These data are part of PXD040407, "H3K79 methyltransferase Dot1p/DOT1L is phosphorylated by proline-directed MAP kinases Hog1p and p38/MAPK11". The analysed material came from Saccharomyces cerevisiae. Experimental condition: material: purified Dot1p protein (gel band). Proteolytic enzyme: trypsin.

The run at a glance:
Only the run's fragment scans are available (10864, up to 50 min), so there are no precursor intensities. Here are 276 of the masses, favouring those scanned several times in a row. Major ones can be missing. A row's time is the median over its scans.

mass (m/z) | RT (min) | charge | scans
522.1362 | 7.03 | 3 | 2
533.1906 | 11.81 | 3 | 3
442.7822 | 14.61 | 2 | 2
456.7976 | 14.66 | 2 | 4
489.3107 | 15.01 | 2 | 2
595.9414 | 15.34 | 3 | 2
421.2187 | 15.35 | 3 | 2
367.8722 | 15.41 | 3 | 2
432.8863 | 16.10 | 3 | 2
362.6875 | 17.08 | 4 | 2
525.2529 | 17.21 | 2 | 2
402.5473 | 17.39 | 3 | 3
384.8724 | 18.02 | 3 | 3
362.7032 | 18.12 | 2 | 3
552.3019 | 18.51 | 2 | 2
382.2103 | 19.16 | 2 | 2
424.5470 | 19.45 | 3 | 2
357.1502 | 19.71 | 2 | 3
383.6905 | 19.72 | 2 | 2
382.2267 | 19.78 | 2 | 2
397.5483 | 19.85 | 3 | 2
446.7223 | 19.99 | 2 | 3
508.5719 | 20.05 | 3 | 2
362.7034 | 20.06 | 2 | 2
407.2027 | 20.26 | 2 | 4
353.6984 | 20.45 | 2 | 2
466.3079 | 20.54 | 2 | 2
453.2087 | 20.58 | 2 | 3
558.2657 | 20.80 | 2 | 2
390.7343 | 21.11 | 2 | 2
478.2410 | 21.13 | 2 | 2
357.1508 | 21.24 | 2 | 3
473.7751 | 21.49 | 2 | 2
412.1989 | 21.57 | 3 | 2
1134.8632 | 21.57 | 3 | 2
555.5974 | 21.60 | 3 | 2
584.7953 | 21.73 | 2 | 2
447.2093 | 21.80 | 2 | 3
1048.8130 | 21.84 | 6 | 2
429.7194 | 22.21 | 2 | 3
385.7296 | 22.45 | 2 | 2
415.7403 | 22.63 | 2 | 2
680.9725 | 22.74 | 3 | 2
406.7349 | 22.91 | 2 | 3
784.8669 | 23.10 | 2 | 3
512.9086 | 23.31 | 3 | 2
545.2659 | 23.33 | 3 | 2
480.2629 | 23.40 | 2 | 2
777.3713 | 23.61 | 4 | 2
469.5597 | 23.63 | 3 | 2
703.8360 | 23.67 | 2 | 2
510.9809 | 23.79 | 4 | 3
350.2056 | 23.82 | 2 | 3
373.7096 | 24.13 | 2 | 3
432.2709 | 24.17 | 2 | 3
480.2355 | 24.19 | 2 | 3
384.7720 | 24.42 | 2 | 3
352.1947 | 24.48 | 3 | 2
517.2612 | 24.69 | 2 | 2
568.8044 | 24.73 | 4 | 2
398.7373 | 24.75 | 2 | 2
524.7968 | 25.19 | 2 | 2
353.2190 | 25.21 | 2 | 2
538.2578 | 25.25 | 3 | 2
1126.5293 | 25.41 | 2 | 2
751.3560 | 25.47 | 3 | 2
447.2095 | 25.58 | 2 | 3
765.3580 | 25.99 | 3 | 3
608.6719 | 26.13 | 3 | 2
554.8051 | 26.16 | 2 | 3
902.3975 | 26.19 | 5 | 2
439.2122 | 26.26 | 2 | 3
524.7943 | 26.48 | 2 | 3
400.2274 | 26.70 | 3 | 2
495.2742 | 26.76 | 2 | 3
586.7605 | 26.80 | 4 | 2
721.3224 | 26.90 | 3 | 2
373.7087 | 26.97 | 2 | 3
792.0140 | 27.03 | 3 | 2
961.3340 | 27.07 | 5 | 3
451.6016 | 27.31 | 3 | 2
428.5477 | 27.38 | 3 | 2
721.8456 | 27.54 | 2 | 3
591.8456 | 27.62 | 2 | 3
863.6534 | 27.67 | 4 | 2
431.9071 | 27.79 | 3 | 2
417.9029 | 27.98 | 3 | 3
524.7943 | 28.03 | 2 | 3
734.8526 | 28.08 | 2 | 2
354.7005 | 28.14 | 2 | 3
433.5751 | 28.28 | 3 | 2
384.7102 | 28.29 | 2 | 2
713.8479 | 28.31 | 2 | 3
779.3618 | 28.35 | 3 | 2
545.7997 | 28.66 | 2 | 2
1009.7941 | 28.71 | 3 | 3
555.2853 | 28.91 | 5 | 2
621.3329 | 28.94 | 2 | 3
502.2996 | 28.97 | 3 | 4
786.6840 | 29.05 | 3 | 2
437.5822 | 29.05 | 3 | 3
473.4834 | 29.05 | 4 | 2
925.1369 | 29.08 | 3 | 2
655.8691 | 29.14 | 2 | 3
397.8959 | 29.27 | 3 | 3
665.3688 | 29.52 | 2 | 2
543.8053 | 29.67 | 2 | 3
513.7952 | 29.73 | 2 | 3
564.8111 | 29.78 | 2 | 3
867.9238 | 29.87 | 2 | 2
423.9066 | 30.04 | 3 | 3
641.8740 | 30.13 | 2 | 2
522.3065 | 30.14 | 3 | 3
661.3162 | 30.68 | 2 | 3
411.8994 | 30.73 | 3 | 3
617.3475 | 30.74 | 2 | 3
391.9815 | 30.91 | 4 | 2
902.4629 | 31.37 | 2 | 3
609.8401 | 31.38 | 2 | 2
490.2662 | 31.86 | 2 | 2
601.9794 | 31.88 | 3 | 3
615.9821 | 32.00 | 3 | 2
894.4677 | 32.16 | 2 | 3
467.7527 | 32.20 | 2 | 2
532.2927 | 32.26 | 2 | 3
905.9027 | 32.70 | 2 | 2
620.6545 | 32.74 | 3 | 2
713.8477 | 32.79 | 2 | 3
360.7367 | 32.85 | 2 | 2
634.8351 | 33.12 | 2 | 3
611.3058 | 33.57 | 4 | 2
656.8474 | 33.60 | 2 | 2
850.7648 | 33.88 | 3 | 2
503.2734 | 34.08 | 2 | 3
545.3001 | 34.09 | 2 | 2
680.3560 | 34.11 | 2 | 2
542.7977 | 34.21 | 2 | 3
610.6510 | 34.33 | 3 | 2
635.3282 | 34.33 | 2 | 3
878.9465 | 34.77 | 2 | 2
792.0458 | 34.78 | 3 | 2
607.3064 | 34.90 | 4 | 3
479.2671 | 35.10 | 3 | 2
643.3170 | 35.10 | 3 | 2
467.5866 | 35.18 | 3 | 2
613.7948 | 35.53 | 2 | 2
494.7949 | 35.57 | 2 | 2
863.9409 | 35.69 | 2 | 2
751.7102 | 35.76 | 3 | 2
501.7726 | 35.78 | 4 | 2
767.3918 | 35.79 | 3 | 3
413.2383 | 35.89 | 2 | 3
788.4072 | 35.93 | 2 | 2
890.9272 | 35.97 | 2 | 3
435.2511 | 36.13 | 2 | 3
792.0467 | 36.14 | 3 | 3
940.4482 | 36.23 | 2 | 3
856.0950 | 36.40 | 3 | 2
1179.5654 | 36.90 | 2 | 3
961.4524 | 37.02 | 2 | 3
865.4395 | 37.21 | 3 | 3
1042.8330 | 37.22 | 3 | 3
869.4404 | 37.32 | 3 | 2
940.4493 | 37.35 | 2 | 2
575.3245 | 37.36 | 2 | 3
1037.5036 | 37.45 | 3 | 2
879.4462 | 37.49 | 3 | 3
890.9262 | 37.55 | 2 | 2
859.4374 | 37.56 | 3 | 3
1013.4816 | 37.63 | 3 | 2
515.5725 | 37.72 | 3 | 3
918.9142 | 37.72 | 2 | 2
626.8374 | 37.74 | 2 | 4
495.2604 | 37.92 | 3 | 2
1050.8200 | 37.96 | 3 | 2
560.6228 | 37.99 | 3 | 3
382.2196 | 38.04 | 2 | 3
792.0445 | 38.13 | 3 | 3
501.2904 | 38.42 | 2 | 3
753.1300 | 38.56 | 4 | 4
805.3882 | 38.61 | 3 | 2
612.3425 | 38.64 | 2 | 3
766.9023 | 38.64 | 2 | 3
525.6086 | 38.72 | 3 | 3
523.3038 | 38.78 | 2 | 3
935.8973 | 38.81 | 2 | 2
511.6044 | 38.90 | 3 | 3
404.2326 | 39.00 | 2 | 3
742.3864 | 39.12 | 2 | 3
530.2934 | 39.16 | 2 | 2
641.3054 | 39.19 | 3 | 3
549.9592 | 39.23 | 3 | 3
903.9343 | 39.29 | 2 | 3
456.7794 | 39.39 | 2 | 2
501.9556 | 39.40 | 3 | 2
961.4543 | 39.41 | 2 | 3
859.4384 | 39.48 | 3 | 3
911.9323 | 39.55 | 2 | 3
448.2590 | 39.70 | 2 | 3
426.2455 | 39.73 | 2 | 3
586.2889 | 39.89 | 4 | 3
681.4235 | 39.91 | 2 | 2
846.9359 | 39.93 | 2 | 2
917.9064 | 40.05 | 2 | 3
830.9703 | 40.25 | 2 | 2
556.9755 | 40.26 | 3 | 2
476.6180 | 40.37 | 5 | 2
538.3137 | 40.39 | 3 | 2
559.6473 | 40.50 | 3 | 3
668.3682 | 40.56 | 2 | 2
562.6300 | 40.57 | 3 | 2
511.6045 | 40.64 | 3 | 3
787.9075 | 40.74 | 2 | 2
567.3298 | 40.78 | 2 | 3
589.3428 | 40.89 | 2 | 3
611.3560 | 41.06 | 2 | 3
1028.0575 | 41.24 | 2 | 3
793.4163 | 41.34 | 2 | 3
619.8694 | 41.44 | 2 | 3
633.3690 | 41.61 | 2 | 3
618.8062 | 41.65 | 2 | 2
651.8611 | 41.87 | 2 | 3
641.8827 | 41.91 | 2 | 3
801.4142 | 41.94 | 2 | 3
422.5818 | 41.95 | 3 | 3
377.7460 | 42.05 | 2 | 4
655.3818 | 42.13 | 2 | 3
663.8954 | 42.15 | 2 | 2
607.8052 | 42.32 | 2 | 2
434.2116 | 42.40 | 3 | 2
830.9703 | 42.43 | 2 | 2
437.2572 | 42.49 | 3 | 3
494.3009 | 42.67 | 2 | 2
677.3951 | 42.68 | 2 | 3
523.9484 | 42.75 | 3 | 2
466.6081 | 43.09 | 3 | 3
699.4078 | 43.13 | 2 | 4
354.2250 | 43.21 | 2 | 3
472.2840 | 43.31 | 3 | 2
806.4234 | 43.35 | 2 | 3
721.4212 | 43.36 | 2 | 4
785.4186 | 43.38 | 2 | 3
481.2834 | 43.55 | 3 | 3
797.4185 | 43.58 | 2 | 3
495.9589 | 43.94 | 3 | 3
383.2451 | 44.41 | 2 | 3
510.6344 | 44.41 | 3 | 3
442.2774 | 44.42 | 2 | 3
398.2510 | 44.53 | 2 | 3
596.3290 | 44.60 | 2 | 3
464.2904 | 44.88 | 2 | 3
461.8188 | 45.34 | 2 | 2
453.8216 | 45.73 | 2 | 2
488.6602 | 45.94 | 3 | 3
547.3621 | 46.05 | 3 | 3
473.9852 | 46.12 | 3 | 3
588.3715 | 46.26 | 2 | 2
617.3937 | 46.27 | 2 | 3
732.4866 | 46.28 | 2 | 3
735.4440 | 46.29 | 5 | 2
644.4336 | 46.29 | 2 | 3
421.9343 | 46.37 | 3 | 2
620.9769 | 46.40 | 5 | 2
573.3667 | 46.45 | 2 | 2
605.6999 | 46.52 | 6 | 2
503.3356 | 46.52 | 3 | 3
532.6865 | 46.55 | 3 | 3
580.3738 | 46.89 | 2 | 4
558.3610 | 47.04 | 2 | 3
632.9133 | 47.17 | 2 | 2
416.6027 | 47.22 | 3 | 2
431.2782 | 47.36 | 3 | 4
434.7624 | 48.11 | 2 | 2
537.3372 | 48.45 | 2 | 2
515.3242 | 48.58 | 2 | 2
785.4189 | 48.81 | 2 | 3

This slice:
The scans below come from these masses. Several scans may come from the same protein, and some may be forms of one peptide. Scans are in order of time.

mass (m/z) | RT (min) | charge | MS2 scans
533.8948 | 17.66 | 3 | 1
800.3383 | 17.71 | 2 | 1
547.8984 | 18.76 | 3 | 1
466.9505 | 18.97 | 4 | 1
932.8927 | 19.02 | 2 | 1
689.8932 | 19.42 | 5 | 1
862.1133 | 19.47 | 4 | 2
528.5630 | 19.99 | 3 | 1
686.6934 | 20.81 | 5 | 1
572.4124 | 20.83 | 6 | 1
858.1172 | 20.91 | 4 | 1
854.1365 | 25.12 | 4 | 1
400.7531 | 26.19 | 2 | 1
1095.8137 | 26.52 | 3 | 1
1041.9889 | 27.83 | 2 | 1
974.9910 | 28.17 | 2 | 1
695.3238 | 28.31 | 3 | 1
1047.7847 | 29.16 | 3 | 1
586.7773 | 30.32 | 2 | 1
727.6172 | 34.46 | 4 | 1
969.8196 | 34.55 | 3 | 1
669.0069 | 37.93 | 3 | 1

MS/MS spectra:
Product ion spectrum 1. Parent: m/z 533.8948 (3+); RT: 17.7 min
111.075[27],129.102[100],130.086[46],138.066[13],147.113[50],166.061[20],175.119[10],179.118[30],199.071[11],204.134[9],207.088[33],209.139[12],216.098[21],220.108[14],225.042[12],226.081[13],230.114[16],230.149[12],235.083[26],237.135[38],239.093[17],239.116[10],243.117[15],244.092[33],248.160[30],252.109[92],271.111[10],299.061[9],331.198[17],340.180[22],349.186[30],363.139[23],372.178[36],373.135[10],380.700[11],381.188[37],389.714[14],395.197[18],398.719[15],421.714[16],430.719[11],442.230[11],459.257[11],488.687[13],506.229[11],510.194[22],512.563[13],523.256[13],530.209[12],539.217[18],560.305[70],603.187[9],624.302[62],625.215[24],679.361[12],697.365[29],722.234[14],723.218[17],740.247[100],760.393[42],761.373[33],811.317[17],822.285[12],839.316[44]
Peak identities: 129.102 -> y1-H2O, 740.247 -> b6, 252.109 -> b2, 560.305 -> y5-CH4SO, 624.302 -> y5, 147.113 -> y1, 130.086 -> y1-NH3, 839.316 -> b7, 237.135 -> internal VH, 381.188 -> y6++, 372.178 -> y6-H2O++, 244.092 -> internal NE, 349.186 -> y6-CH4SO++, 248.160 -> y2, 697.365 -> y6-CH4SO, 235.083 -> b2-NH3, 625.215 -> b5, 363.139 -> b3-H2O, 510.194 -> b4, 216.098 -> internal NE-CO, 395.197 -> y3, 539.217 -> b9++, 723.218 -> b6-NH3, 811.317 -> a7, 331.198 -> y3-CH4SO, 421.714 -> y7-H2O++, 230.114 -> internal TQ, 398.719 -> y7-CH4SO++, 722.234 -> b6-H2O, 523.256 -> y4, 488.687 -> b8++, 512.563 -> p-CH4SO+++, 226.081 -> internal NE-H2O, 230.149 -> y2-H2O, 530.209 -> b9-H2O++, 822.285 -> b7-NH3, 209.139 -> internal VH-CO, 506.229 -> y4-NH3, 459.257 -> y4-CH4SO, 430.719 -> y7++, 373.135 -> internal NEE
Best match: HNEEDDVHTQM[+15.9949]TK
Probability correct: 0.99

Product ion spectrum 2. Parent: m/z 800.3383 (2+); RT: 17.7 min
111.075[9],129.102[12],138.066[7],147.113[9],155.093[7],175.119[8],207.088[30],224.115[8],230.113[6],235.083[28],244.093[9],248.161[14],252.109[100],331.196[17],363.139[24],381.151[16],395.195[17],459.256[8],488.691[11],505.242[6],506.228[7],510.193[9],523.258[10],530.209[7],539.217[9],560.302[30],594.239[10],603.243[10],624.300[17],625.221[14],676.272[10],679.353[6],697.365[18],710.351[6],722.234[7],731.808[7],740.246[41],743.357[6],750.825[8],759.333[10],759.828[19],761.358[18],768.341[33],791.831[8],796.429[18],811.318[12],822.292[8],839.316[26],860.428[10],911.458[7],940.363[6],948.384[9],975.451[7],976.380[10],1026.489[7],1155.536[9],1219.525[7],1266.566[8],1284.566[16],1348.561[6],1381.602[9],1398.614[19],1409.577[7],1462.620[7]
Same neutral mass as scan 1, at another charge and at about the same time. Shared peaks include scan 1's b7, b8++, b9++, y1, y2, y3, y4 and y5.
Peak identities: 252.109 -> b2, 740.246 -> b6, 768.341 -> p-CH4SO++, 560.302 -> y5-CH4SO, 235.083 -> b2-NH3, 839.316 -> b7, 363.139 -> b3-H2O, 1398.614 -> y12-CH4SO, 761.358 -> y6, 796.429 -> y7-CH4SO, 697.365 -> y6-CH4SO, 624.300 -> y5, 331.196 -> y3-CH4SO, 395.195 -> y3, 381.151 -> b3, 1284.566 -> y11-CH4SO, 625.221 -> b5, 248.161 -> y2, 129.102 -> y1-H2O, 811.318 -> a7, 488.691 -> b8++, 594.239 -> b10-H2O++, 976.380 -> b8, 603.243 -> b10++, 860.428 -> y7, 523.258 -> y4, 147.113 -> y1, 244.093 -> internal NE, 539.217 -> b9++, 948.384 -> a8, 510.193 -> b4, 459.256 -> y4-CH4SO, 822.292 -> b7-NH3, 224.115 -> a2, 791.831 -> p-NH3++, 975.451 -> y8, 731.808 -> y12++, 911.458 -> y8-CH4SO, 1026.489 -> y9-CH4SO, 1462.620 -> y12, 530.209 -> b9-H2O++, 506.228 -> y4-NH3, 722.234 -> b6-H2O, 1219.525 -> y10, 505.242 -> y4-H2O, 743.357 -> y6-H2O, 230.113 -> internal TQ, 1348.561 -> y11
Best match: HNEEDDVHTQM[+15.9949]TK
Probability correct: 0.99

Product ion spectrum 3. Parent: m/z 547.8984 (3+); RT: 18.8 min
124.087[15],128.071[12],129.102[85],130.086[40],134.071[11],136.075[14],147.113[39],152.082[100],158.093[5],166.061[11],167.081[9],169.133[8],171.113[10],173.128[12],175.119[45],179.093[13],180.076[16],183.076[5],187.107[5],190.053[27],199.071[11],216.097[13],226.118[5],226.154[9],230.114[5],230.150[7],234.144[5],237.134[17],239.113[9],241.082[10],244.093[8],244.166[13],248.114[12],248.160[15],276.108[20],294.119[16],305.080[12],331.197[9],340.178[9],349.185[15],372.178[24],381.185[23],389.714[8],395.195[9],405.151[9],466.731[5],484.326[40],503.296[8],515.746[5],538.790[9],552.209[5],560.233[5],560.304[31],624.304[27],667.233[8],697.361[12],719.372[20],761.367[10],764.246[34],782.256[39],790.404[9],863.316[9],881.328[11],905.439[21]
Relative to scan 1, this peptide measures about 42.01 Da heavier. The peaks in common include that scan's y1, y2, y3, y5 and y6++. Moved by the same mass: that scan's b2 to 294.119, b4 to 552.209, b5 to 667.233, b6 to 782.256, b7 to 881.328.
Peak identities: 152.082 -> a1, 129.102 -> y1-H2O, 130.086 -> y1-NH3, 147.113 -> y1, 782.256 -> b6, 764.246 -> b6-H2O, 560.304 -> y5-CH4SO, 624.304 -> y5, 372.178 -> y6-H2O++, 381.185 -> y6++, 276.108 -> b2-H2O, 237.134 -> internal VH, 180.076 -> b1, 294.119 -> b2, 248.160 -> y2, 349.185 -> y6-CH4SO++, 216.097 -> internal NE-CO, 697.361 -> y6-CH4SO, 881.328 -> b7, 761.367 -> y6, 863.316 -> b7-H2O, 331.197 -> y3-CH4SO, 405.151 -> b3-H2O, 239.113 -> internal HT, 395.195 -> y3, 244.093 -> internal NE, 667.233 -> b5, 230.150 -> y2-H2O, 230.114 -> internal TQ, 552.209 -> b4
Best match: [+42.0106]-HNEEDDVHTQM[+15.9949]TK
Probability correct: 0.90

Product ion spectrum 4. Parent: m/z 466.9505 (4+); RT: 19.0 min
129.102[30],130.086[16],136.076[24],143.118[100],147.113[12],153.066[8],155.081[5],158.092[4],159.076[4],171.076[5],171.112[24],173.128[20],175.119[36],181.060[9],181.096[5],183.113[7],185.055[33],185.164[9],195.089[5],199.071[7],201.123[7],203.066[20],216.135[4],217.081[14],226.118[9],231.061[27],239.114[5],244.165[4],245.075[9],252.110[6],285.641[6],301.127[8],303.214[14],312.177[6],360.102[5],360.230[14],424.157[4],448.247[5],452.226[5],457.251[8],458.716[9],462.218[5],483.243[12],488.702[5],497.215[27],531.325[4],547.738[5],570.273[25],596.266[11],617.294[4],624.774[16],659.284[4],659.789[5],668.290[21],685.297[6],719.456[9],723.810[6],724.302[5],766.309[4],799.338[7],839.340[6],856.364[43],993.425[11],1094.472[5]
Peak identities: 143.118 -> a2, 856.364 -> y8, 175.119 -> y1, 185.055 -> internal DS-H2O, 231.061 -> internal DD, 497.215 -> y9++, 570.273 -> y5, 171.112 -> b2, 668.290 -> y13++, 203.066 -> internal DS, 624.774 -> y12++, 217.081 -> internal ES, 483.243 -> y4, 596.266 -> y11++, 993.425 -> y9, 245.075 -> internal DE, 799.338 -> y7, 199.071 -> internal ES-H2O, 285.641 -> y5++, 723.810 -> y14-H2O++, 685.297 -> y6, 312.177 -> y2, 839.340 -> y8-NH3, 252.110 -> internal NH, 724.302 -> y14-NH3++, 488.702 -> y9-NH3++, 1094.472 -> y10, 239.114 -> internal TH, 155.081 -> internal GP, 360.102 -> internal DDE, 547.738 -> y10++, 659.789 -> y13-H2O++ isotope, 424.157 -> internal HGND, 158.092 -> y1-NH3, 659.284 -> y13-H2O++
Best match: GLDDESGPTHGNDSGNHR
Probability correct: 0.99

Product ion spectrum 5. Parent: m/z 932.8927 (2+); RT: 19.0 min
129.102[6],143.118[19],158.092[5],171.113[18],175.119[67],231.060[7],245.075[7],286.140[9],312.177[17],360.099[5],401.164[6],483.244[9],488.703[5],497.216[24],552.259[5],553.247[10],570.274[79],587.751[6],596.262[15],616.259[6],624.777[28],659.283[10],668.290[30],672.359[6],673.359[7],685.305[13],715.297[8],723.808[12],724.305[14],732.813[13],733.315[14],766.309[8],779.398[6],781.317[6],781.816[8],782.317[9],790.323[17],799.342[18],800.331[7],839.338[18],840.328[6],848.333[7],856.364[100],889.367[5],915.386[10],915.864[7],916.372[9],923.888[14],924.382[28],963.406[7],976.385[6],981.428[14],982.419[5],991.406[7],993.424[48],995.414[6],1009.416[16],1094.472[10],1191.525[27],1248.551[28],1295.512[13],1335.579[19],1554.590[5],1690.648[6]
Same neutral mass as scan 4, at another charge and at about the same time. Shared peaks include that scan's y7, y8, y9, y9++, y10, y11++, y12++ and y13++.
Peak identities: 856.364 -> y8, 570.274 -> y5, 175.119 -> y1, 993.424 -> y9, 668.290 -> y13++, 624.777 -> y12++, 1248.551 -> y12, 924.382 -> p-NH3++, 1191.525 -> y11, 497.216 -> y9++, 143.118 -> a2, 1335.579 -> y13, 799.342 -> y7, 839.338 -> y8-NH3, 171.113 -> b2, 312.177 -> y2, 790.323 -> y15++, 1009.416 -> b10, 596.262 -> y11++, 981.428 -> a10, 733.315 -> y14++ isotope, 724.305 -> y14-NH3++, 923.888 -> p-H2O++, 685.305 -> y6, 732.813 -> y14++, 1295.512 -> b13, 723.808 -> y14-H2O++, 1094.472 -> y10, 553.247 -> y5-NH3, 659.283 -> y13-H2O++, 286.140 -> b3, 483.244 -> y4, 782.317 -> y7-NH3, 781.816 -> y15-NH3++, 991.406 -> b10-H2O, 231.060 -> internal DD, 245.075 -> internal DE, 587.751 -> y11-NH3++, 781.317 -> y15-H2O++, 616.259 -> y12-NH3++, 401.164 -> b4, 158.092 -> y1-NH3, 488.703 -> y9-NH3++, 552.259 -> y5-H2O
Best match: GLDDESGPTHGNDSGNHR
Probability correct: 0.99

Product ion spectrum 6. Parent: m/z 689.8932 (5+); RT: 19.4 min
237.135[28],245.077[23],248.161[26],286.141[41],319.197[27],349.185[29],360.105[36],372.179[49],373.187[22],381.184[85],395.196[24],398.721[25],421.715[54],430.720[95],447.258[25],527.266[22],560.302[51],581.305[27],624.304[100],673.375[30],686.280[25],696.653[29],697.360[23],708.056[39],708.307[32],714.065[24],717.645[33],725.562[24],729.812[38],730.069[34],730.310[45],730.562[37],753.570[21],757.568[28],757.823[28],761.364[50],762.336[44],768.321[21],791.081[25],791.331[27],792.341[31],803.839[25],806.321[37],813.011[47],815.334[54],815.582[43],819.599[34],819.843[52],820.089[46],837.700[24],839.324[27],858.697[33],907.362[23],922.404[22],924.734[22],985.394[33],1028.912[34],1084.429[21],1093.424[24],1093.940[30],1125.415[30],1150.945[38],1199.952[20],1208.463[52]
Relative to scan 1, the neutral mass is about 1845.77 Da heavier. Shared peaks include that scan's y2, y3, y5, y6++ and y7++.
Peak identities: 624.304 -> y5, 430.720 -> y7++, 381.184 -> y6++, 421.715 -> y7-H2O++, 560.302 -> y5-CH4SO, 761.364 -> y6, 372.179 -> y6-H2O++, 813.011 -> y21+++, 286.141 -> b3, 360.105 -> internal DDE, 858.697 -> y22+++, 717.645 -> y18+++, 349.185 -> y6-CH4SO++, 791.331 -> y13-H2O++, 248.161 -> y2, 398.721 -> y7-CH4SO++, 395.196 -> y3, 697.360 -> y6-CH4SO, 924.734 -> y24+++
Best match: GLDDESGPTHGNDSGNHRHNEEDDVHTQM[+15.9949]TK
Probability correct: 0.90

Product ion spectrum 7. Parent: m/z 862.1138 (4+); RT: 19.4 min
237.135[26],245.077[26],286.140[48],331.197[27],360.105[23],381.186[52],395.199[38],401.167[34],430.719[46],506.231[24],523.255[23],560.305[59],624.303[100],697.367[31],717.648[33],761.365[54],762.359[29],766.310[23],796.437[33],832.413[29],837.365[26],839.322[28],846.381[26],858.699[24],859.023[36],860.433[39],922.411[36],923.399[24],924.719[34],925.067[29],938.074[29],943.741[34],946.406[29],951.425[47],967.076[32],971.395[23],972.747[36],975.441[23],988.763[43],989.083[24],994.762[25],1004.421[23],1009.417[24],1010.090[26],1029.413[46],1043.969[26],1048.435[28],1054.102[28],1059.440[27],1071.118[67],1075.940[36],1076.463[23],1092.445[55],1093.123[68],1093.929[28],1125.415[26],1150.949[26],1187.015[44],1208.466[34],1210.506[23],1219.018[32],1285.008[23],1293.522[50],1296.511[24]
Same neutral mass as scan 6, in a different charge state and at about the same time. Shared peaks include scan 6's y3, y5, y6, y6++, y7++, y18+++, y22+++ and y24+++.
Peak identities: 624.303 -> y5, 560.305 -> y5-CH4SO, 1092.445 -> y29+++, 761.365 -> y6, 381.186 -> y6++, 1293.522 -> b24++, 286.140 -> b3, 430.719 -> y7++, 1187.015 -> y21-CH4SO++, 860.433 -> y7, 395.199 -> y3, 972.747 -> y26+++, 924.719 -> y24+++, 401.167 -> b4, 943.741 -> y25+++, 717.648 -> y18+++, 796.437 -> y7-CH4SO, 1219.018 -> y21++, 697.367 -> y6-CH4SO, 1048.435 -> b11-H2O, 1054.102 -> y28+++, 331.197 -> y3-CH4SO, 237.135 -> internal VH, 245.077 -> internal DE, 858.699 -> y22+++, 506.231 -> y4-NH3, 1009.417 -> b10, 975.441 -> y8, 523.255 -> y4, 1285.008 -> b24-NH3++, 1210.506 -> y21-NH3++, 360.105 -> internal DDE
Best match: GLDDESGPTHGNDSGNHRHNEEDDVHTQM[+15.9949]TK
Probability correct: 0.99

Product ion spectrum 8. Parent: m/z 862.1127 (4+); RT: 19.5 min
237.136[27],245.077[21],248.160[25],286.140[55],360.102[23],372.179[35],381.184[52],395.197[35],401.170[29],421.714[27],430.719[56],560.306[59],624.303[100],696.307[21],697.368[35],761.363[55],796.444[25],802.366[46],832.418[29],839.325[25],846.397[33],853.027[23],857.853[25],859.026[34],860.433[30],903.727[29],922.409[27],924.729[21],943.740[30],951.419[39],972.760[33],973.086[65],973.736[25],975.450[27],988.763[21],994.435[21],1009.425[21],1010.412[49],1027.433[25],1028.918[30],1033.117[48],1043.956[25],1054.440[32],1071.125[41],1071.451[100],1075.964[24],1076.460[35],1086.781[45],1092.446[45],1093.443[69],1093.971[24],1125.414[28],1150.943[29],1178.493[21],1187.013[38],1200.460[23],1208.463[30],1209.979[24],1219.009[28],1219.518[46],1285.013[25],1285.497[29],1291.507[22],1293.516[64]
The same precursor as scan 7 and at about the same time. Shared peaks include scan 7's y7, y7++, y8, y21++, y24+++, y25+++, y26+++ and y29+++.
Peak identities: 624.303 -> y5, 973.086 -> y26+++ isotope, 1293.516 -> b24++, 560.306 -> y5-CH4SO, 430.719 -> y7++, 286.140 -> b3, 761.363 -> y6, 381.184 -> y6++, 1219.518 -> y10, 1092.446 -> y29+++, 1187.013 -> y21-CH4SO++, 395.197 -> y3, 1076.460 -> y18++ isotope, 697.368 -> y6-CH4SO, 372.179 -> y6-H2O++, 972.760 -> y26+++, 943.740 -> y25+++, 860.433 -> y7, 401.170 -> b4, 1219.009 -> y21++, 975.450 -> y8, 421.714 -> y7-H2O++, 857.853 -> p-NH3++++, 1285.013 -> b24-NH3++, 248.160 -> y2, 1075.964 -> y18++, 360.102 -> internal DDE, 1009.425 -> b10, 1178.493 -> b22++, 924.729 -> y24+++
Best match: GLDDESGPTHGNDSGNHRHNEEDDVHTQM[+15.9949]TK
Probability correct: 0.99

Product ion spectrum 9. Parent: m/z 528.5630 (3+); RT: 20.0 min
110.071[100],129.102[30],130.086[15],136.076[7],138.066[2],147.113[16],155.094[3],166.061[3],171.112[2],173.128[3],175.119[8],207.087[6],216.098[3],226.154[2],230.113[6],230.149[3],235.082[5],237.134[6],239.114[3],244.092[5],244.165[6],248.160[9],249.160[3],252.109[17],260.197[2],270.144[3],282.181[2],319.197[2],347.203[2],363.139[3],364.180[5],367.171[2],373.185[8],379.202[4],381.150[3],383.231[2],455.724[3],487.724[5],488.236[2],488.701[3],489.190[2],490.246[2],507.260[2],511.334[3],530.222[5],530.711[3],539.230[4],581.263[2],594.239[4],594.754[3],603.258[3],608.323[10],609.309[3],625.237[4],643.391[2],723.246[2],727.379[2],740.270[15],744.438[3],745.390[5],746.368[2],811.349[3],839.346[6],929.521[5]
Against scan 2, this peptide measures about 15.99 Da lighter. Recurring here: that scan's b2, b3, y1 and y2. Moved by the same mass: that scan's y3 to 379.202, y4 to 507.260.
Peak identities: 110.071 -> H immonium, 129.102 -> y1-H2O, 252.109 -> b2, 147.113 -> y1, 130.086 -> y1-NH3, 248.160 -> y2, 373.185 -> y6++, 230.113 -> internal TQ, 237.134 -> internal VH, 235.082 -> b2-NH3, 244.092 -> internal NE, 364.180 -> y6-H2O++, 379.202 -> y3, 594.239 -> b10-H2O++, 216.098 -> internal NE-CO, 381.150 -> b3, 363.139 -> b3-H2O, 230.149 -> y2-H2O, 239.114 -> internal HT, 367.171 -> internal HTQ, 507.260 -> y4
Best match: HNEEDDVHTQMTK
Probability correct: 0.99

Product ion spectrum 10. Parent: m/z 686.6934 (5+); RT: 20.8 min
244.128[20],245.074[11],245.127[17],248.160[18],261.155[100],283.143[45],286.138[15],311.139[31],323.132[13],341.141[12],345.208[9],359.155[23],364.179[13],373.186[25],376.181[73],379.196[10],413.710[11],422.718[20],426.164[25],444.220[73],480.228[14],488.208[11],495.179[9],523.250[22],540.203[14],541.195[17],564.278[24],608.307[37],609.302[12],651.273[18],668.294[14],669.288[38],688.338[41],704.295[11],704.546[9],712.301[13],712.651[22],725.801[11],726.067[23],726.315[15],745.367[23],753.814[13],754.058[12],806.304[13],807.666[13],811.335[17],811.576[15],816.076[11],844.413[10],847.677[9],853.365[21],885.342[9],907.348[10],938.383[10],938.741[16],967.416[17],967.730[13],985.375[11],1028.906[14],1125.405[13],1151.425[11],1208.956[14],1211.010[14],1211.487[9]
Compared with scan 8, the neutral mass is about 15.99 Da lighter. The peaks in common include scan 8's b3 and y2. Moved by the same mass, divided by the ion's charge: scan 8's y3 to 379.196, y5 to 608.307, y6 to 745.367, y6++ to 373.186, y7++ to 422.718.
Peak identities: 608.307 -> y5, 373.186 -> y6++, 745.367 -> y6, 853.365 -> y22+++, 422.718 -> y7++, 248.160 -> y2, 245.127 -> y4-H2O++, 967.416 -> y26+++, 286.138 -> b3, 480.228 -> y8++, 1211.010 -> y21++, 364.179 -> y6-H2O++, 807.666 -> y21+++, 413.710 -> y7-H2O++, 379.196 -> y3
Best match: GLDDESGPTHGNDSGNHRHNEEDDVHTQMTK
Probability correct: 0.90

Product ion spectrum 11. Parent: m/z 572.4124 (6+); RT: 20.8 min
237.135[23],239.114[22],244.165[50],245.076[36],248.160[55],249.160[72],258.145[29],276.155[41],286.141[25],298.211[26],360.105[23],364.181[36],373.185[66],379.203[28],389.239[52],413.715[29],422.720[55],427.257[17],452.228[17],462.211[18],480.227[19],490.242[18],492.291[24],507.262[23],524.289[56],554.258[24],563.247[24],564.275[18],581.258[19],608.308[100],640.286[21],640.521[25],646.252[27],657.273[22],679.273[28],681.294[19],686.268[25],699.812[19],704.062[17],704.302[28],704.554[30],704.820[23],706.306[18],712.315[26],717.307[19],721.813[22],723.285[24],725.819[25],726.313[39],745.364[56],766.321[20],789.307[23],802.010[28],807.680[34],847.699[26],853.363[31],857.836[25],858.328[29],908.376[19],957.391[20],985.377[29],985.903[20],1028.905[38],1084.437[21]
The same neutral mass as scan 10, in a different charge state and at about the same time. Recurring here: scan 10's y3, y5, y6, y6++, y7++, y8++, y21+++ and y22+++.
Peak identities: 608.308 -> y5, 373.185 -> y6++, 745.364 -> y6, 248.160 -> y2, 422.720 -> y7++, 364.181 -> y6-H2O++, 807.680 -> y21+++, 853.363 -> y22+++, 258.145 -> a3, 413.715 -> y7-H2O++, 379.203 -> y3, 712.315 -> y18+++, 286.141 -> b3, 507.262 -> y4, 360.105 -> internal DDE, 480.227 -> y8++
Best match: GLDDESGPTHGNDSGNHRHNEEDDVHTQMTK
Probability correct: 0.90

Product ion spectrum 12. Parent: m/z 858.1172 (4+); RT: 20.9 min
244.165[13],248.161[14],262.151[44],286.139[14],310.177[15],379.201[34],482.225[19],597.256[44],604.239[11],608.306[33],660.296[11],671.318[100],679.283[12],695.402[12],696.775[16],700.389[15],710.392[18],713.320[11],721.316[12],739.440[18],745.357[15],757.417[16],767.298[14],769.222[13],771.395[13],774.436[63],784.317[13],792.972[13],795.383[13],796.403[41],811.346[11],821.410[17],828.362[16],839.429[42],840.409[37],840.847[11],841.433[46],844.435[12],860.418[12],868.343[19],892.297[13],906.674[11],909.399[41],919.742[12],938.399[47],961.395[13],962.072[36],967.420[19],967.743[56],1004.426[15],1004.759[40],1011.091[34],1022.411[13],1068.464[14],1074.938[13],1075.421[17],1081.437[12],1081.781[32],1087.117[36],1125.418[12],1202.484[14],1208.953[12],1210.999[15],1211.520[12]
Same neutral mass as scan 11, at another charge and at about the same time. The peaks in common include scan 11's b3, y2, y3, y5 and y6.
Peak identities: 938.399 -> y25+++, 1087.117 -> y29+++, 379.201 -> y3, 608.306 -> y5, 967.420 -> y26+++, 745.357 -> y6, 248.161 -> y2, 286.139 -> b3, 844.435 -> y7
Best match: GLDDESGPTHGNDSGNHRHNEEDDVHTQMTK
Probability correct: 0.90

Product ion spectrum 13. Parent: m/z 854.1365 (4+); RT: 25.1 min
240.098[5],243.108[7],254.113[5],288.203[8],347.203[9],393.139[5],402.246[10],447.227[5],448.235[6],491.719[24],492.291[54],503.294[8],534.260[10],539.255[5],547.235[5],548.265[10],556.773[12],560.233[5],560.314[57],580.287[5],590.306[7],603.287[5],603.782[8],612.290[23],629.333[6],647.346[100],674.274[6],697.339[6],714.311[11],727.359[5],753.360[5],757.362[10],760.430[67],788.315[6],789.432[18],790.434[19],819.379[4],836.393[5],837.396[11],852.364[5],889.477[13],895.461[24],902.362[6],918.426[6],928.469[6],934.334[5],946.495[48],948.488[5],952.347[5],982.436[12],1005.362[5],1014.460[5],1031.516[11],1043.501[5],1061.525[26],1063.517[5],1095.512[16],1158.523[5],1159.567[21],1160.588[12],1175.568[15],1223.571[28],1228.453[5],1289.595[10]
Peak identities: 647.346 -> y6, 760.430 -> y7, 560.314 -> y5, 946.495 -> y9, 1223.571 -> b10, 1061.525 -> y10, 491.719 -> b8++, 612.290 -> b10++, 1095.512 -> b9, 1175.568 -> y11, 889.477 -> y8, 982.436 -> b8, 1031.516 -> b9-CH4SO, 1289.595 -> y12, 548.265 -> b9++, 402.246 -> y3, 603.782 -> b10-NH3++, 503.294 -> y4, 288.203 -> y2, 918.426 -> b8-CH4SO, 629.333 -> y6-H2O, 603.287 -> b10-H2O++, 560.233 -> internal PSSSSN, 393.139 -> internal YND, 539.255 -> b9-H2O++, 1043.501 -> y10-H2O, 753.360 -> b6
Best match: KKM[+15.9949]GEYNDLQPSSSSNNNNNNDGELSGTNLR
Probability correct: 0.99

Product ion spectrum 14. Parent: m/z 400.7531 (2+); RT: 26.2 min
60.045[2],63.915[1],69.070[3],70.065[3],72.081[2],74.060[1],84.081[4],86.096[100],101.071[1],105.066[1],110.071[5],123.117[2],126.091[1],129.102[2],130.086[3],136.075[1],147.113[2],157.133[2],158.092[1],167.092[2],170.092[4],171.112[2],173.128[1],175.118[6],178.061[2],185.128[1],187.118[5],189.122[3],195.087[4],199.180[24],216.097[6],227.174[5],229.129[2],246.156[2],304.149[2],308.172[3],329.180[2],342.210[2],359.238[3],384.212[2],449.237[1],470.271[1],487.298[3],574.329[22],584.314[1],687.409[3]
Peak identities: 86.096 -> L/I immonium, 199.180 -> a2, 574.329 -> y5, 175.118 -> y1, 216.097 -> internal SQ, 227.174 -> b2, 359.238 -> y3, 487.298 -> y4, 687.409 -> y6, 157.133 -> internal IA-CO, 246.156 -> y2, 329.180 -> internal LSQ, 342.210 -> y3-NH3, 60.045 -> S immonium, 229.129 -> y2-NH3, 185.128 -> internal IA, 158.092 -> y1-NH3, 470.271 -> y4-NH3, 101.071 -> Q immonium
Best match: LLSQIAR
Probability correct: 0.99

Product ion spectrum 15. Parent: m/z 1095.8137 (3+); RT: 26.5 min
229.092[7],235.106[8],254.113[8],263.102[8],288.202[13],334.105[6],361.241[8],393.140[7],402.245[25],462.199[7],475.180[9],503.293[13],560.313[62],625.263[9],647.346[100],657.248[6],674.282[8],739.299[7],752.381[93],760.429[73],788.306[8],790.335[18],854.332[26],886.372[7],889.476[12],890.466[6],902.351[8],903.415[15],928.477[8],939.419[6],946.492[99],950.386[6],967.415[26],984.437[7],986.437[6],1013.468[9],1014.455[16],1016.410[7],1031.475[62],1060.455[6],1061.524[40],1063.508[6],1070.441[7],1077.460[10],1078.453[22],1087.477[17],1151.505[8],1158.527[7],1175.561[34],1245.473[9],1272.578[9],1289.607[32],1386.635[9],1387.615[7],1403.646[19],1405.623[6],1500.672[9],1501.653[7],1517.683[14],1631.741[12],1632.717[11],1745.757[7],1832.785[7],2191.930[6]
Against scan 13, this peptide measures about 128.10 Da lighter. Recurring here: that scan's y5, y6, y7, y8, y9, y10, y11 and y12. Shifted by that mass: scan 13's b6 to 625.263 (b5 here), b8 to 854.332 (b7 here), b9 to 967.415 (b8 here).
Peak identities: 647.346 -> y6, 946.492 -> y9, 760.429 -> y7, 560.313 -> y5, 1031.475 -> b9-CH4SO, 1061.524 -> y10, 1175.561 -> y11, 1289.607 -> y12, 967.415 -> b8, 854.332 -> b7, 402.245 -> y3, 1078.453 -> b9-NH3, 1403.646 -> y13, 790.335 -> b7-CH4SO, 1087.477 -> y21-NH3++, 903.415 -> b8-CH4SO, 1517.683 -> y14, 288.202 -> y2, 503.293 -> y4, 1631.741 -> y15, 889.476 -> y8, 1077.460 -> b9-H2O, 1500.672 -> y14-NH3, 625.263 -> b5, 1272.578 -> y12-NH3, 1151.505 -> y22-NH3++, 928.477 -> y9-H2O, 229.092 -> internal NN, 462.199 -> b4, 393.140 -> internal YND, 1158.527 -> y11-NH3, 739.299 -> b6, 950.386 -> b8-NH3, 334.105 -> internal M[+15.9949]GE, 939.419 -> a8
Best match: KM[+15.9949]GEYNDLQPSSSSNNNNNNDGELSGTNLR
Probability correct: 0.99

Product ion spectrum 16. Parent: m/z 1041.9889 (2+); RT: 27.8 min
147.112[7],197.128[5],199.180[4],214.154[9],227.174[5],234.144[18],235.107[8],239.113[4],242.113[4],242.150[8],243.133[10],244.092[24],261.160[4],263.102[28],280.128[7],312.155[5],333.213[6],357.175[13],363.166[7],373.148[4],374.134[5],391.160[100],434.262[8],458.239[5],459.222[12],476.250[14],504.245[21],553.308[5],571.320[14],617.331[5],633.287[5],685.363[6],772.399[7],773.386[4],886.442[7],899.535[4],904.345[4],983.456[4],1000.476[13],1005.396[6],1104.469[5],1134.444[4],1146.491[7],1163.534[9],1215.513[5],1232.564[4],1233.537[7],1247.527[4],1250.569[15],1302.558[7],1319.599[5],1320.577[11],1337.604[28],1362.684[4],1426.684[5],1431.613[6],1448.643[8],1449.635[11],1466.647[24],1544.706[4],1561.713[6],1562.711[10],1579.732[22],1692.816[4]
Peak identities: 391.160 -> b3, 263.102 -> b2, 1337.604 -> y12, 244.092 -> internal DQ, 1466.647 -> y13, 1579.732 -> y14, 504.245 -> b4, 234.144 -> y2, 1250.569 -> y11, 476.250 -> a4, 571.320 -> y5, 357.175 -> internal DQI, 1000.476 -> y9, 1320.577 -> y12-NH3, 1449.635 -> y13-NH3, 1562.711 -> y14-NH3, 243.133 -> internal LE, 214.154 -> internal QI-CO, 1163.534 -> y10, 434.262 -> y4, 1448.643 -> y13-H2O, 235.107 -> a2, 242.150 -> internal QI, 363.166 -> a3, 1233.537 -> y11-NH3, 772.399 -> y7, 886.442 -> y8, 147.112 -> y1, 333.213 -> y3, 1561.713 -> y14-H2O, 685.363 -> y6, 227.174 -> internal IL, 553.308 -> y5-H2O, 617.331 -> b5, 1319.599 -> y12-H2O, 374.134 -> b3-NH3, 983.456 -> y9-NH3, 199.180 -> internal IL-CO, 1232.564 -> y11-H2O, 239.113 -> internal HT, 1692.816 -> y15, 373.148 -> b3-H2O
Best match: FDQILESSYNNSNHTVSK
Probability correct: 0.99

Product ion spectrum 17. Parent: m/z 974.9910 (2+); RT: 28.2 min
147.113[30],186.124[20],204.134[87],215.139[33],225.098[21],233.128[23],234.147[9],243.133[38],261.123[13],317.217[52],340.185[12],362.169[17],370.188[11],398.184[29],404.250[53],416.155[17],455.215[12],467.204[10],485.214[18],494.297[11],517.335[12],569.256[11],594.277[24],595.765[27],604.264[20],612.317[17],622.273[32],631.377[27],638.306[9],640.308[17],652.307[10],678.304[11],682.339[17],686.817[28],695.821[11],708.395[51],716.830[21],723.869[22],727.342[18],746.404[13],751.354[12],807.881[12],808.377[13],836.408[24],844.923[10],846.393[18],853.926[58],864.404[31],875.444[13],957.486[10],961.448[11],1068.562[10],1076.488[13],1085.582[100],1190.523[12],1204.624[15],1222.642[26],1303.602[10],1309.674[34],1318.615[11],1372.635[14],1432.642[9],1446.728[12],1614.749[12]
Peak identities: 1085.582 -> y10, 204.134 -> y2, 853.926 -> y15++, 404.250 -> y4, 317.217 -> y3, 243.133 -> b2, 1309.674 -> y12, 215.139 -> a2, 622.273 -> internal PYHSH, 864.404 -> b7, 147.113 -> y1, 398.184 -> internal PYH, 631.377 -> y6, 1222.642 -> y11, 836.408 -> a7, 233.128 -> internal PY-CO, 723.869 -> y13++, 225.098 -> internal HS, 716.830 -> b12++, 186.124 -> y2-H2O, 485.214 -> internal PYHS, 846.393 -> b7-H2O, 727.342 -> b6, 612.317 -> a5, 682.339 -> internal PLEDNL, 640.308 -> b5, 1204.624 -> y11-H2O, 875.444 -> y8, 746.404 -> y7, 261.123 -> internal PY, 808.377 -> b14-NH3++, 455.215 -> internal PLED, 1446.728 -> y13, 1614.749 -> b14-H2O, 340.185 -> b3, 517.335 -> y5, 807.881 -> b14-H2O++, 961.448 -> b8, 1318.615 -> b11, 569.256 -> internal PLEDN, 844.923 -> y15-H2O++, 1068.562 -> y10-NH3, 1432.642 -> b12
Best match: IEPYHSHPLEDNLSLGK
Probability correct: 0.99

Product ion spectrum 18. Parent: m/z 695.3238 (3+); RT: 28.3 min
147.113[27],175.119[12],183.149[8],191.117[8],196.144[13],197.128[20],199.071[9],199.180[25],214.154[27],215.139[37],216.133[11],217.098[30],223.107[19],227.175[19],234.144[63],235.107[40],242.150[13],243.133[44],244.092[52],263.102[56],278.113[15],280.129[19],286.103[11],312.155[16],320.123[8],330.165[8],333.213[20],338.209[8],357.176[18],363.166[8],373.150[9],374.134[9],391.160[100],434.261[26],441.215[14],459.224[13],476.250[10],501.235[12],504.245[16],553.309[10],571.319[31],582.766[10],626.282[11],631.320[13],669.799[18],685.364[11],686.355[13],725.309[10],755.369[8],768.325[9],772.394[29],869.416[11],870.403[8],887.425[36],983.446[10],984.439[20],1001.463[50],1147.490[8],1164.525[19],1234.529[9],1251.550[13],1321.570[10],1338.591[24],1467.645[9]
Against scan 16, this peptide measures about 0.99 Da heavier. Recurring here: scan 16's b4, y1, y2, y3, y4, y5, y6 and y7. Moved by the same mass: scan 16's y8 to 887.425, y9 to 1001.463, y10 to 1164.525, y11 to 1251.550, y12 to 1338.591.
Peak identities: 391.160 -> b3, 234.144 -> y2, 263.102 -> b2, 244.092 -> internal DQ, 1001.463 -> y9, 243.133 -> internal LE, 235.107 -> a2, 215.139 -> internal LE-CO, 887.425 -> y8, 571.319 -> y5, 772.394 -> y7, 147.113 -> y1, 214.154 -> internal QI-CO, 434.261 -> y4, 199.180 -> internal IL-CO, 1338.591 -> y12, 333.213 -> y3, 984.439 -> y9-NH3, 1164.525 -> y10, 227.175 -> internal IL, 669.799 -> y12++, 357.176 -> internal DQI, 504.245 -> b4, 312.155 -> internal LES-H2O, 278.113 -> internal YN, 1251.550 -> y11, 242.150 -> internal QI, 501.235 -> y9++, 216.133 -> y2-H2O, 626.282 -> y11++, 685.364 -> y6, 869.416 -> y8-H2O, 553.309 -> y5-H2O, 476.250 -> a4, 983.446 -> y9-H2O, 582.766 -> y10++, 1321.570 -> y12-NH3, 725.309 -> y13-H2O++, 374.134 -> b3-NH3, 1467.645 -> y13, 1234.529 -> y11-NH3, 373.150 -> b3-H2O, 330.165 -> internal LES, 755.369 -> y7-NH3, 1147.490 -> y10-NH3, 363.166 -> a3
Best match: FDQILESSYNN[+0.9840]SNHTVSK
Probability correct: 0.95

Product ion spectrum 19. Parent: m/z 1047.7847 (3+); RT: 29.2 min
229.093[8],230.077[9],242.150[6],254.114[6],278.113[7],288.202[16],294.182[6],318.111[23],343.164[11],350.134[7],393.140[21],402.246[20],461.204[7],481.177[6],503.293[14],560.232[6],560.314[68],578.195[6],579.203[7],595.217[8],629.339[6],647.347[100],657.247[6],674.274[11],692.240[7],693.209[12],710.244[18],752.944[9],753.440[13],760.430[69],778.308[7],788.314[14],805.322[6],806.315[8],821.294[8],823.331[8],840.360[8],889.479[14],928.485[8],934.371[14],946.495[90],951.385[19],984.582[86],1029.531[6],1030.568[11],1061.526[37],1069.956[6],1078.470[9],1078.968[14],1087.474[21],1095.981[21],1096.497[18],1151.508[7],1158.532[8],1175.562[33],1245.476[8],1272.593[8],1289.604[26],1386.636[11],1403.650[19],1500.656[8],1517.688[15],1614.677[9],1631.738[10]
Against scan 15, this peptide measures about 144.09 Da lighter. Shared peaks include scan 15's y8, y9, y10, y11, y12, y13, y14 and y15. Moved by the same mass: that scan's b4 to 318.111 (b3 here), b5 to 481.177 (b4 here), b6 to 595.217 (b5 here), b7 to 710.244 (b6 here), b8 to 823.331 (b7 here).
Peak identities: 647.347 -> y6, 946.495 -> y9, 760.430 -> y7, 560.314 -> y5, 1061.526 -> y10, 1175.562 -> y11, 1289.604 -> y12, 318.111 -> b3, 393.140 -> internal YND, 1087.474 -> y21-NH3++, 1095.981 -> y21++, 402.246 -> y3, 951.385 -> b8, 1403.650 -> y13, 710.244 -> b6, 288.202 -> y2, 1517.688 -> y14, 503.293 -> y4, 889.479 -> y8, 1386.636 -> y13-NH3, 1631.738 -> y15, 230.077 -> internal ND, 229.093 -> internal NN, 823.331 -> b7, 1500.656 -> y14-NH3, 928.485 -> y9-H2O, 1272.593 -> y12-NH3, 595.217 -> b5, 1158.532 -> y11-NH3, 350.134 -> internal GEY, 278.113 -> internal YN, 692.240 -> b6-H2O, 1151.508 -> y22-NH3++, 578.195 -> b5-NH3, 805.322 -> b7-H2O, 242.150 -> internal LQ, 560.232 -> internal PSSSSN, 481.177 -> b4, 629.339 -> y6-H2O
Best match: MGEYNDLQPSSSSNNNNNNDGELSGTNLR
Probability correct: 0.99

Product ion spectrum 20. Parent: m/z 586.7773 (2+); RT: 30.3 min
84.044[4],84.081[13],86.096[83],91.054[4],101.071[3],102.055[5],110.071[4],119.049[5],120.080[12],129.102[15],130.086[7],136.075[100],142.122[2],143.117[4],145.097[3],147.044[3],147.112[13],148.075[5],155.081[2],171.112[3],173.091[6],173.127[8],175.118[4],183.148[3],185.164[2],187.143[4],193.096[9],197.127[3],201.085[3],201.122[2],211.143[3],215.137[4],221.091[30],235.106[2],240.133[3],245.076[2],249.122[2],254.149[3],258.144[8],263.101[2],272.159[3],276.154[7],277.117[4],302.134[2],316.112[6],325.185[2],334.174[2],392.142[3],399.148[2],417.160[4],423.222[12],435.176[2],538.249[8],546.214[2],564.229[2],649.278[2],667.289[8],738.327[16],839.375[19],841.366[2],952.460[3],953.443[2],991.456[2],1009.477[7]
Peak identities: 136.075 -> Y immonium, 86.096 -> L/I immonium, 221.091 -> b2, 839.375 -> y7, 738.327 -> y6, 129.102 -> y1-H2O, 84.081 -> K-NH3 immonium, 147.112 -> y1, 423.222 -> y3, 120.080 -> F immonium, 193.096 -> a2, 538.249 -> y4, 667.289 -> y5, 258.144 -> y2-H2O, 1009.477 -> y9, 130.086 -> y1-NH3, 276.154 -> y2, 173.091 -> internal TA, 316.112 -> internal AED, 102.055 -> E immonium, 187.143 -> internal LT-CO, 277.117 -> internal FE, 215.137 -> internal LT, 143.117 -> internal GL-CO, 84.044 -> E-H2O immonium, 417.160 -> internal TAED, 272.159 -> internal GLT, 171.112 -> internal GL, 952.460 -> y8, 254.149 -> internal GLT-H2O, 145.097 -> internal TA-CO, 392.142 -> internal EDF, 197.127 -> internal LT-H2O, 201.085 -> internal AE, 649.278 -> y5-H2O, 235.106 -> internal DF-CO, 245.076 -> internal ED, 249.122 -> internal FE-CO, 263.101 -> internal DF, 334.174 -> b3, 155.081 -> internal TA-H2O, 302.134 -> internal TAE
Best match: YGLTAEDFEK
Probability correct: 0.99

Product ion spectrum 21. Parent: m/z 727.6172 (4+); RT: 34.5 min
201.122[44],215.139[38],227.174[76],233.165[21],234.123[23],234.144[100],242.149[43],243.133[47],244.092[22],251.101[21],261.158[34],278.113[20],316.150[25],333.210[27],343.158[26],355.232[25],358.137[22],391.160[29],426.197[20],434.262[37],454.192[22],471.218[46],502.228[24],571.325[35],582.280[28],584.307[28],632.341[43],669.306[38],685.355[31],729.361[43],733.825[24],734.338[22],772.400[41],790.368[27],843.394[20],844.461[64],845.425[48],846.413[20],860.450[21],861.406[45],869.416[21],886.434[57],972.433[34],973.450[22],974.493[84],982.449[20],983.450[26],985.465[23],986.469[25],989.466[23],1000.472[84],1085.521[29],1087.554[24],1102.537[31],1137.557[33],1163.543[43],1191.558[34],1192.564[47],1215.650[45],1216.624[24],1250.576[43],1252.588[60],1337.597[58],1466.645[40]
Relative to scan 16, this peptide measures about 824.48 Da heavier. Recurring here: that scan's y6, y7, y8, y9, y10, y11, y12 and y13. Moved by the same mass: that scan's b3 to 1215.650 (b10 here).
Peak identities: 234.144 -> y2, 1000.472 -> y9, 227.174 -> b2, 1337.597 -> y12, 886.434 -> y8, 243.133 -> internal LE, 471.218 -> internal LQND, 1215.650 -> b10, 201.122 -> internal TV, 1250.576 -> y11, 242.149 -> internal LQ, 1163.543 -> y10, 772.400 -> y7, 1466.645 -> y13, 215.139 -> internal LE-CO, 669.306 -> y12++, 434.262 -> y4, 571.325 -> y5, 685.355 -> y6, 391.160 -> internal FDQ, 584.307 -> b5, 582.280 -> y10++, 333.210 -> y3, 790.368 -> y14++, 983.450 -> y9-NH3, 343.158 -> internal NDL, 355.232 -> b3, 733.825 -> y13++, 358.137 -> internal QND, 244.092 -> internal DQ, 869.416 -> y8-NH3, 251.101 -> internal SY, 278.113 -> internal YN
Best match: ILQNDLKFDQILESSYNNSNHTVSK
Probability correct: 0.99

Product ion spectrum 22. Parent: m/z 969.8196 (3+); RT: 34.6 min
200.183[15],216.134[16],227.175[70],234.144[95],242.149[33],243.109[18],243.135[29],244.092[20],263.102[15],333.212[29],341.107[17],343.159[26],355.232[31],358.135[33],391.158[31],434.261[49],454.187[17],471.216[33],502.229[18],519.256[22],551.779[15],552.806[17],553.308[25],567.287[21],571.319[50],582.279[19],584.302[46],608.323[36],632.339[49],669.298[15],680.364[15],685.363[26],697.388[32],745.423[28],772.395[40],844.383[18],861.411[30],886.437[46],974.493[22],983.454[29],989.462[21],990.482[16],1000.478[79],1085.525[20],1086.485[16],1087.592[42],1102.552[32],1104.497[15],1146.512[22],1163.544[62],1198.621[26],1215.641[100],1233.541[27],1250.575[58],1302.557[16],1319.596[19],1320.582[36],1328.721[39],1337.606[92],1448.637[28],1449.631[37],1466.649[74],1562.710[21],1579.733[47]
The same neutral mass as scan 21, in a different charge state and at about the same time. Recurring here: scan 21's y7, y8, y9, y10, y10++, y11, y12 and y13.
Peak identities: 1215.641 -> b10, 234.144 -> y2, 1337.606 -> y12, 1000.478 -> y9, 1466.649 -> y13, 227.175 -> b2, 1163.544 -> y10, 1250.575 -> y11, 571.319 -> y5, 434.261 -> y4, 1579.733 -> y14, 584.302 -> b5, 886.437 -> y8, 772.395 -> y7, 1328.721 -> b11, 1449.631 -> y13-NH3, 608.323 -> b10++, 1320.582 -> y12-NH3, 471.216 -> internal LQND, 242.149 -> internal LQ, 358.135 -> internal QND, 697.388 -> b6, 355.232 -> b3, 391.158 -> internal FDQ, 983.454 -> y9-NH3, 333.212 -> y3, 243.135 -> internal LE, 1448.637 -> y13-H2O, 1233.541 -> y11-NH3, 685.363 -> y6, 343.159 -> internal NDL, 553.308 -> y5-H2O, 1146.512 -> y10-NH3, 519.256 -> internal KFDQ, 1562.710 -> y14-NH3, 244.092 -> internal DQ, 582.279 -> y10++, 1319.596 -> y12-H2O, 243.109 -> internal QN, 216.134 -> y2-H2O, 263.102 -> internal FD, 680.364 -> b6-NH3
Best match: ILQNDLKFDQILESSYNNSNHTVSK
Probability correct: 0.99

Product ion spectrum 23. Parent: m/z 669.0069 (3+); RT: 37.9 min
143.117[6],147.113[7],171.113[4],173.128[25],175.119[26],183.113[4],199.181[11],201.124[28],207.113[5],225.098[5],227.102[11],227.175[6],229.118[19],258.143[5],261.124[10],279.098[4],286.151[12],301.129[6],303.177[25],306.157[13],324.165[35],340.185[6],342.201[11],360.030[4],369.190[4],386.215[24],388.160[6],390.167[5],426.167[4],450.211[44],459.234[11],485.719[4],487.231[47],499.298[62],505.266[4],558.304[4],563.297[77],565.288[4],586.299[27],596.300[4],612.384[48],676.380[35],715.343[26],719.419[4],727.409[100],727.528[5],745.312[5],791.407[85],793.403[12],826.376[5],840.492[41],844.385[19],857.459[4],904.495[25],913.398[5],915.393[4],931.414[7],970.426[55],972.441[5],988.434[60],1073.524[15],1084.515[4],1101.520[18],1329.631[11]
Peak identities: 727.409 -> y6-CH4SO, 791.407 -> y6, 563.297 -> y4, 499.298 -> y4-CH4SO, 988.434 -> b9, 970.426 -> b9-H2O, 612.384 -> y5-CH4SO, 487.231 -> b4, 450.211 -> y3, 840.492 -> y7-CH4SO, 676.380 -> y5, 324.165 -> b3, 201.124 -> internal VE-CO, 586.299 -> b5, 175.119 -> y1, 715.343 -> b6, 303.177 -> y2, 904.495 -> y7, 386.215 -> y3-CH4SO, 844.385 -> b7, 229.118 -> internal VE, 1101.520 -> b10, 1073.524 -> a10, 306.157 -> b3-H2O, 286.151 -> y2-NH3, 459.234 -> a4, 1329.631 -> b12, 199.181 -> internal LL-CO, 342.201 -> internal LLD, 261.124 -> internal LM[+15.9949], 931.414 -> b8, 301.129 -> internal HY, 227.175 -> internal LL, 143.117 -> internal GL-CO, 388.160 -> internal SHY, 826.376 -> b7-H2O, 258.143 -> internal SGL, 225.098 -> internal SH, 913.398 -> b8-H2O, 558.304 -> a5, 171.113 -> internal GL, 485.719 -> b9-H2O++
Best match: VSHYVEESGLLDILM[+15.9949]QR
Probability correct: 0.99

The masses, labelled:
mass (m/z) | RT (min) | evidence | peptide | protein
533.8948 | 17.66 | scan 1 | HNEEDDVHTQM[+15.9949]TK | ABF1
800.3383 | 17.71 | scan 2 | HNEEDDVHTQM[+15.9949]TK | ABF1
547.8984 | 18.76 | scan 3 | [+42.0106]-HNEEDDVHTQM[+15.9949]TK | ABF1
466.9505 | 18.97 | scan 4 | GLDDESGPTHGNDSGNHR | ABF1
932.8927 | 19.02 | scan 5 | GLDDESGPTHGNDSGNHR | ABF1
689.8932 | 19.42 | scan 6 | GLDDESGPTHGNDSGNHRHNEEDDVHTQM[+15.9949]TK | ABF1
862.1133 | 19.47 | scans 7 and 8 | GLDDESGPTHGNDSGNHRHNEEDDVHTQM[+15.9949]TK | ABF1
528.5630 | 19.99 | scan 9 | HNEEDDVHTQMTK | ABF1
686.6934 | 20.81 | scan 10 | GLDDESGPTHGNDSGNHRHNEEDDVHTQMTK | ABF1
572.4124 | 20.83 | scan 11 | GLDDESGPTHGNDSGNHRHNEEDDVHTQMTK | ABF1
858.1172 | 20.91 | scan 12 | GLDDESGPTHGNDSGNHRHNEEDDVHTQMTK | ABF1
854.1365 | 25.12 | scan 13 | KKM[+15.9949]GEYNDLQPSSSSNNNNNNDGELSGTNLR | ABF1
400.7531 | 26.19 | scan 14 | LLSQIAR | ABF1
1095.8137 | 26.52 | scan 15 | KM[+15.9949]GEYNDLQPSSSSNNNNNNDGELSGTNLR | ABF1
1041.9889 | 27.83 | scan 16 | FDQILESSYNNSNHTVSK | ABF1
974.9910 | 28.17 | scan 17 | IEPYHSHPLEDNLSLGK | ABF1
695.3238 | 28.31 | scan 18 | FDQILESSYNN[+0.9840]SNHTVSK | ABF1
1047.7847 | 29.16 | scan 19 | MGEYNDLQPSSSSNNNNNNDGELSGTNLR | ABF1
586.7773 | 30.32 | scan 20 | YGLTAEDFEK | ABF1
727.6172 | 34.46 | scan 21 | ILQNDLKFDQILESSYNNSNHTVSK | ABF1
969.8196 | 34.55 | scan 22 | ILQNDLKFDQILESSYNNSNHTVSK | ABF1
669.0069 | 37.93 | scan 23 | VSHYVEESGLLDILM[+15.9949]QR | ABF1

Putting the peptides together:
- Scans 1, 2, 3, 4, 5, 6, 7, 8, 9, 10, 11, 12, 13, 14, 15, 16, 17, 18, 19, 20, 21, 22 and 23: 12 peptides of ARS-binding factor 1 (ABF1, P14164). These scans cover residues 202-232, 334-350, 359-383, 386-412, 414-420 and 434-464 of its 731 residues.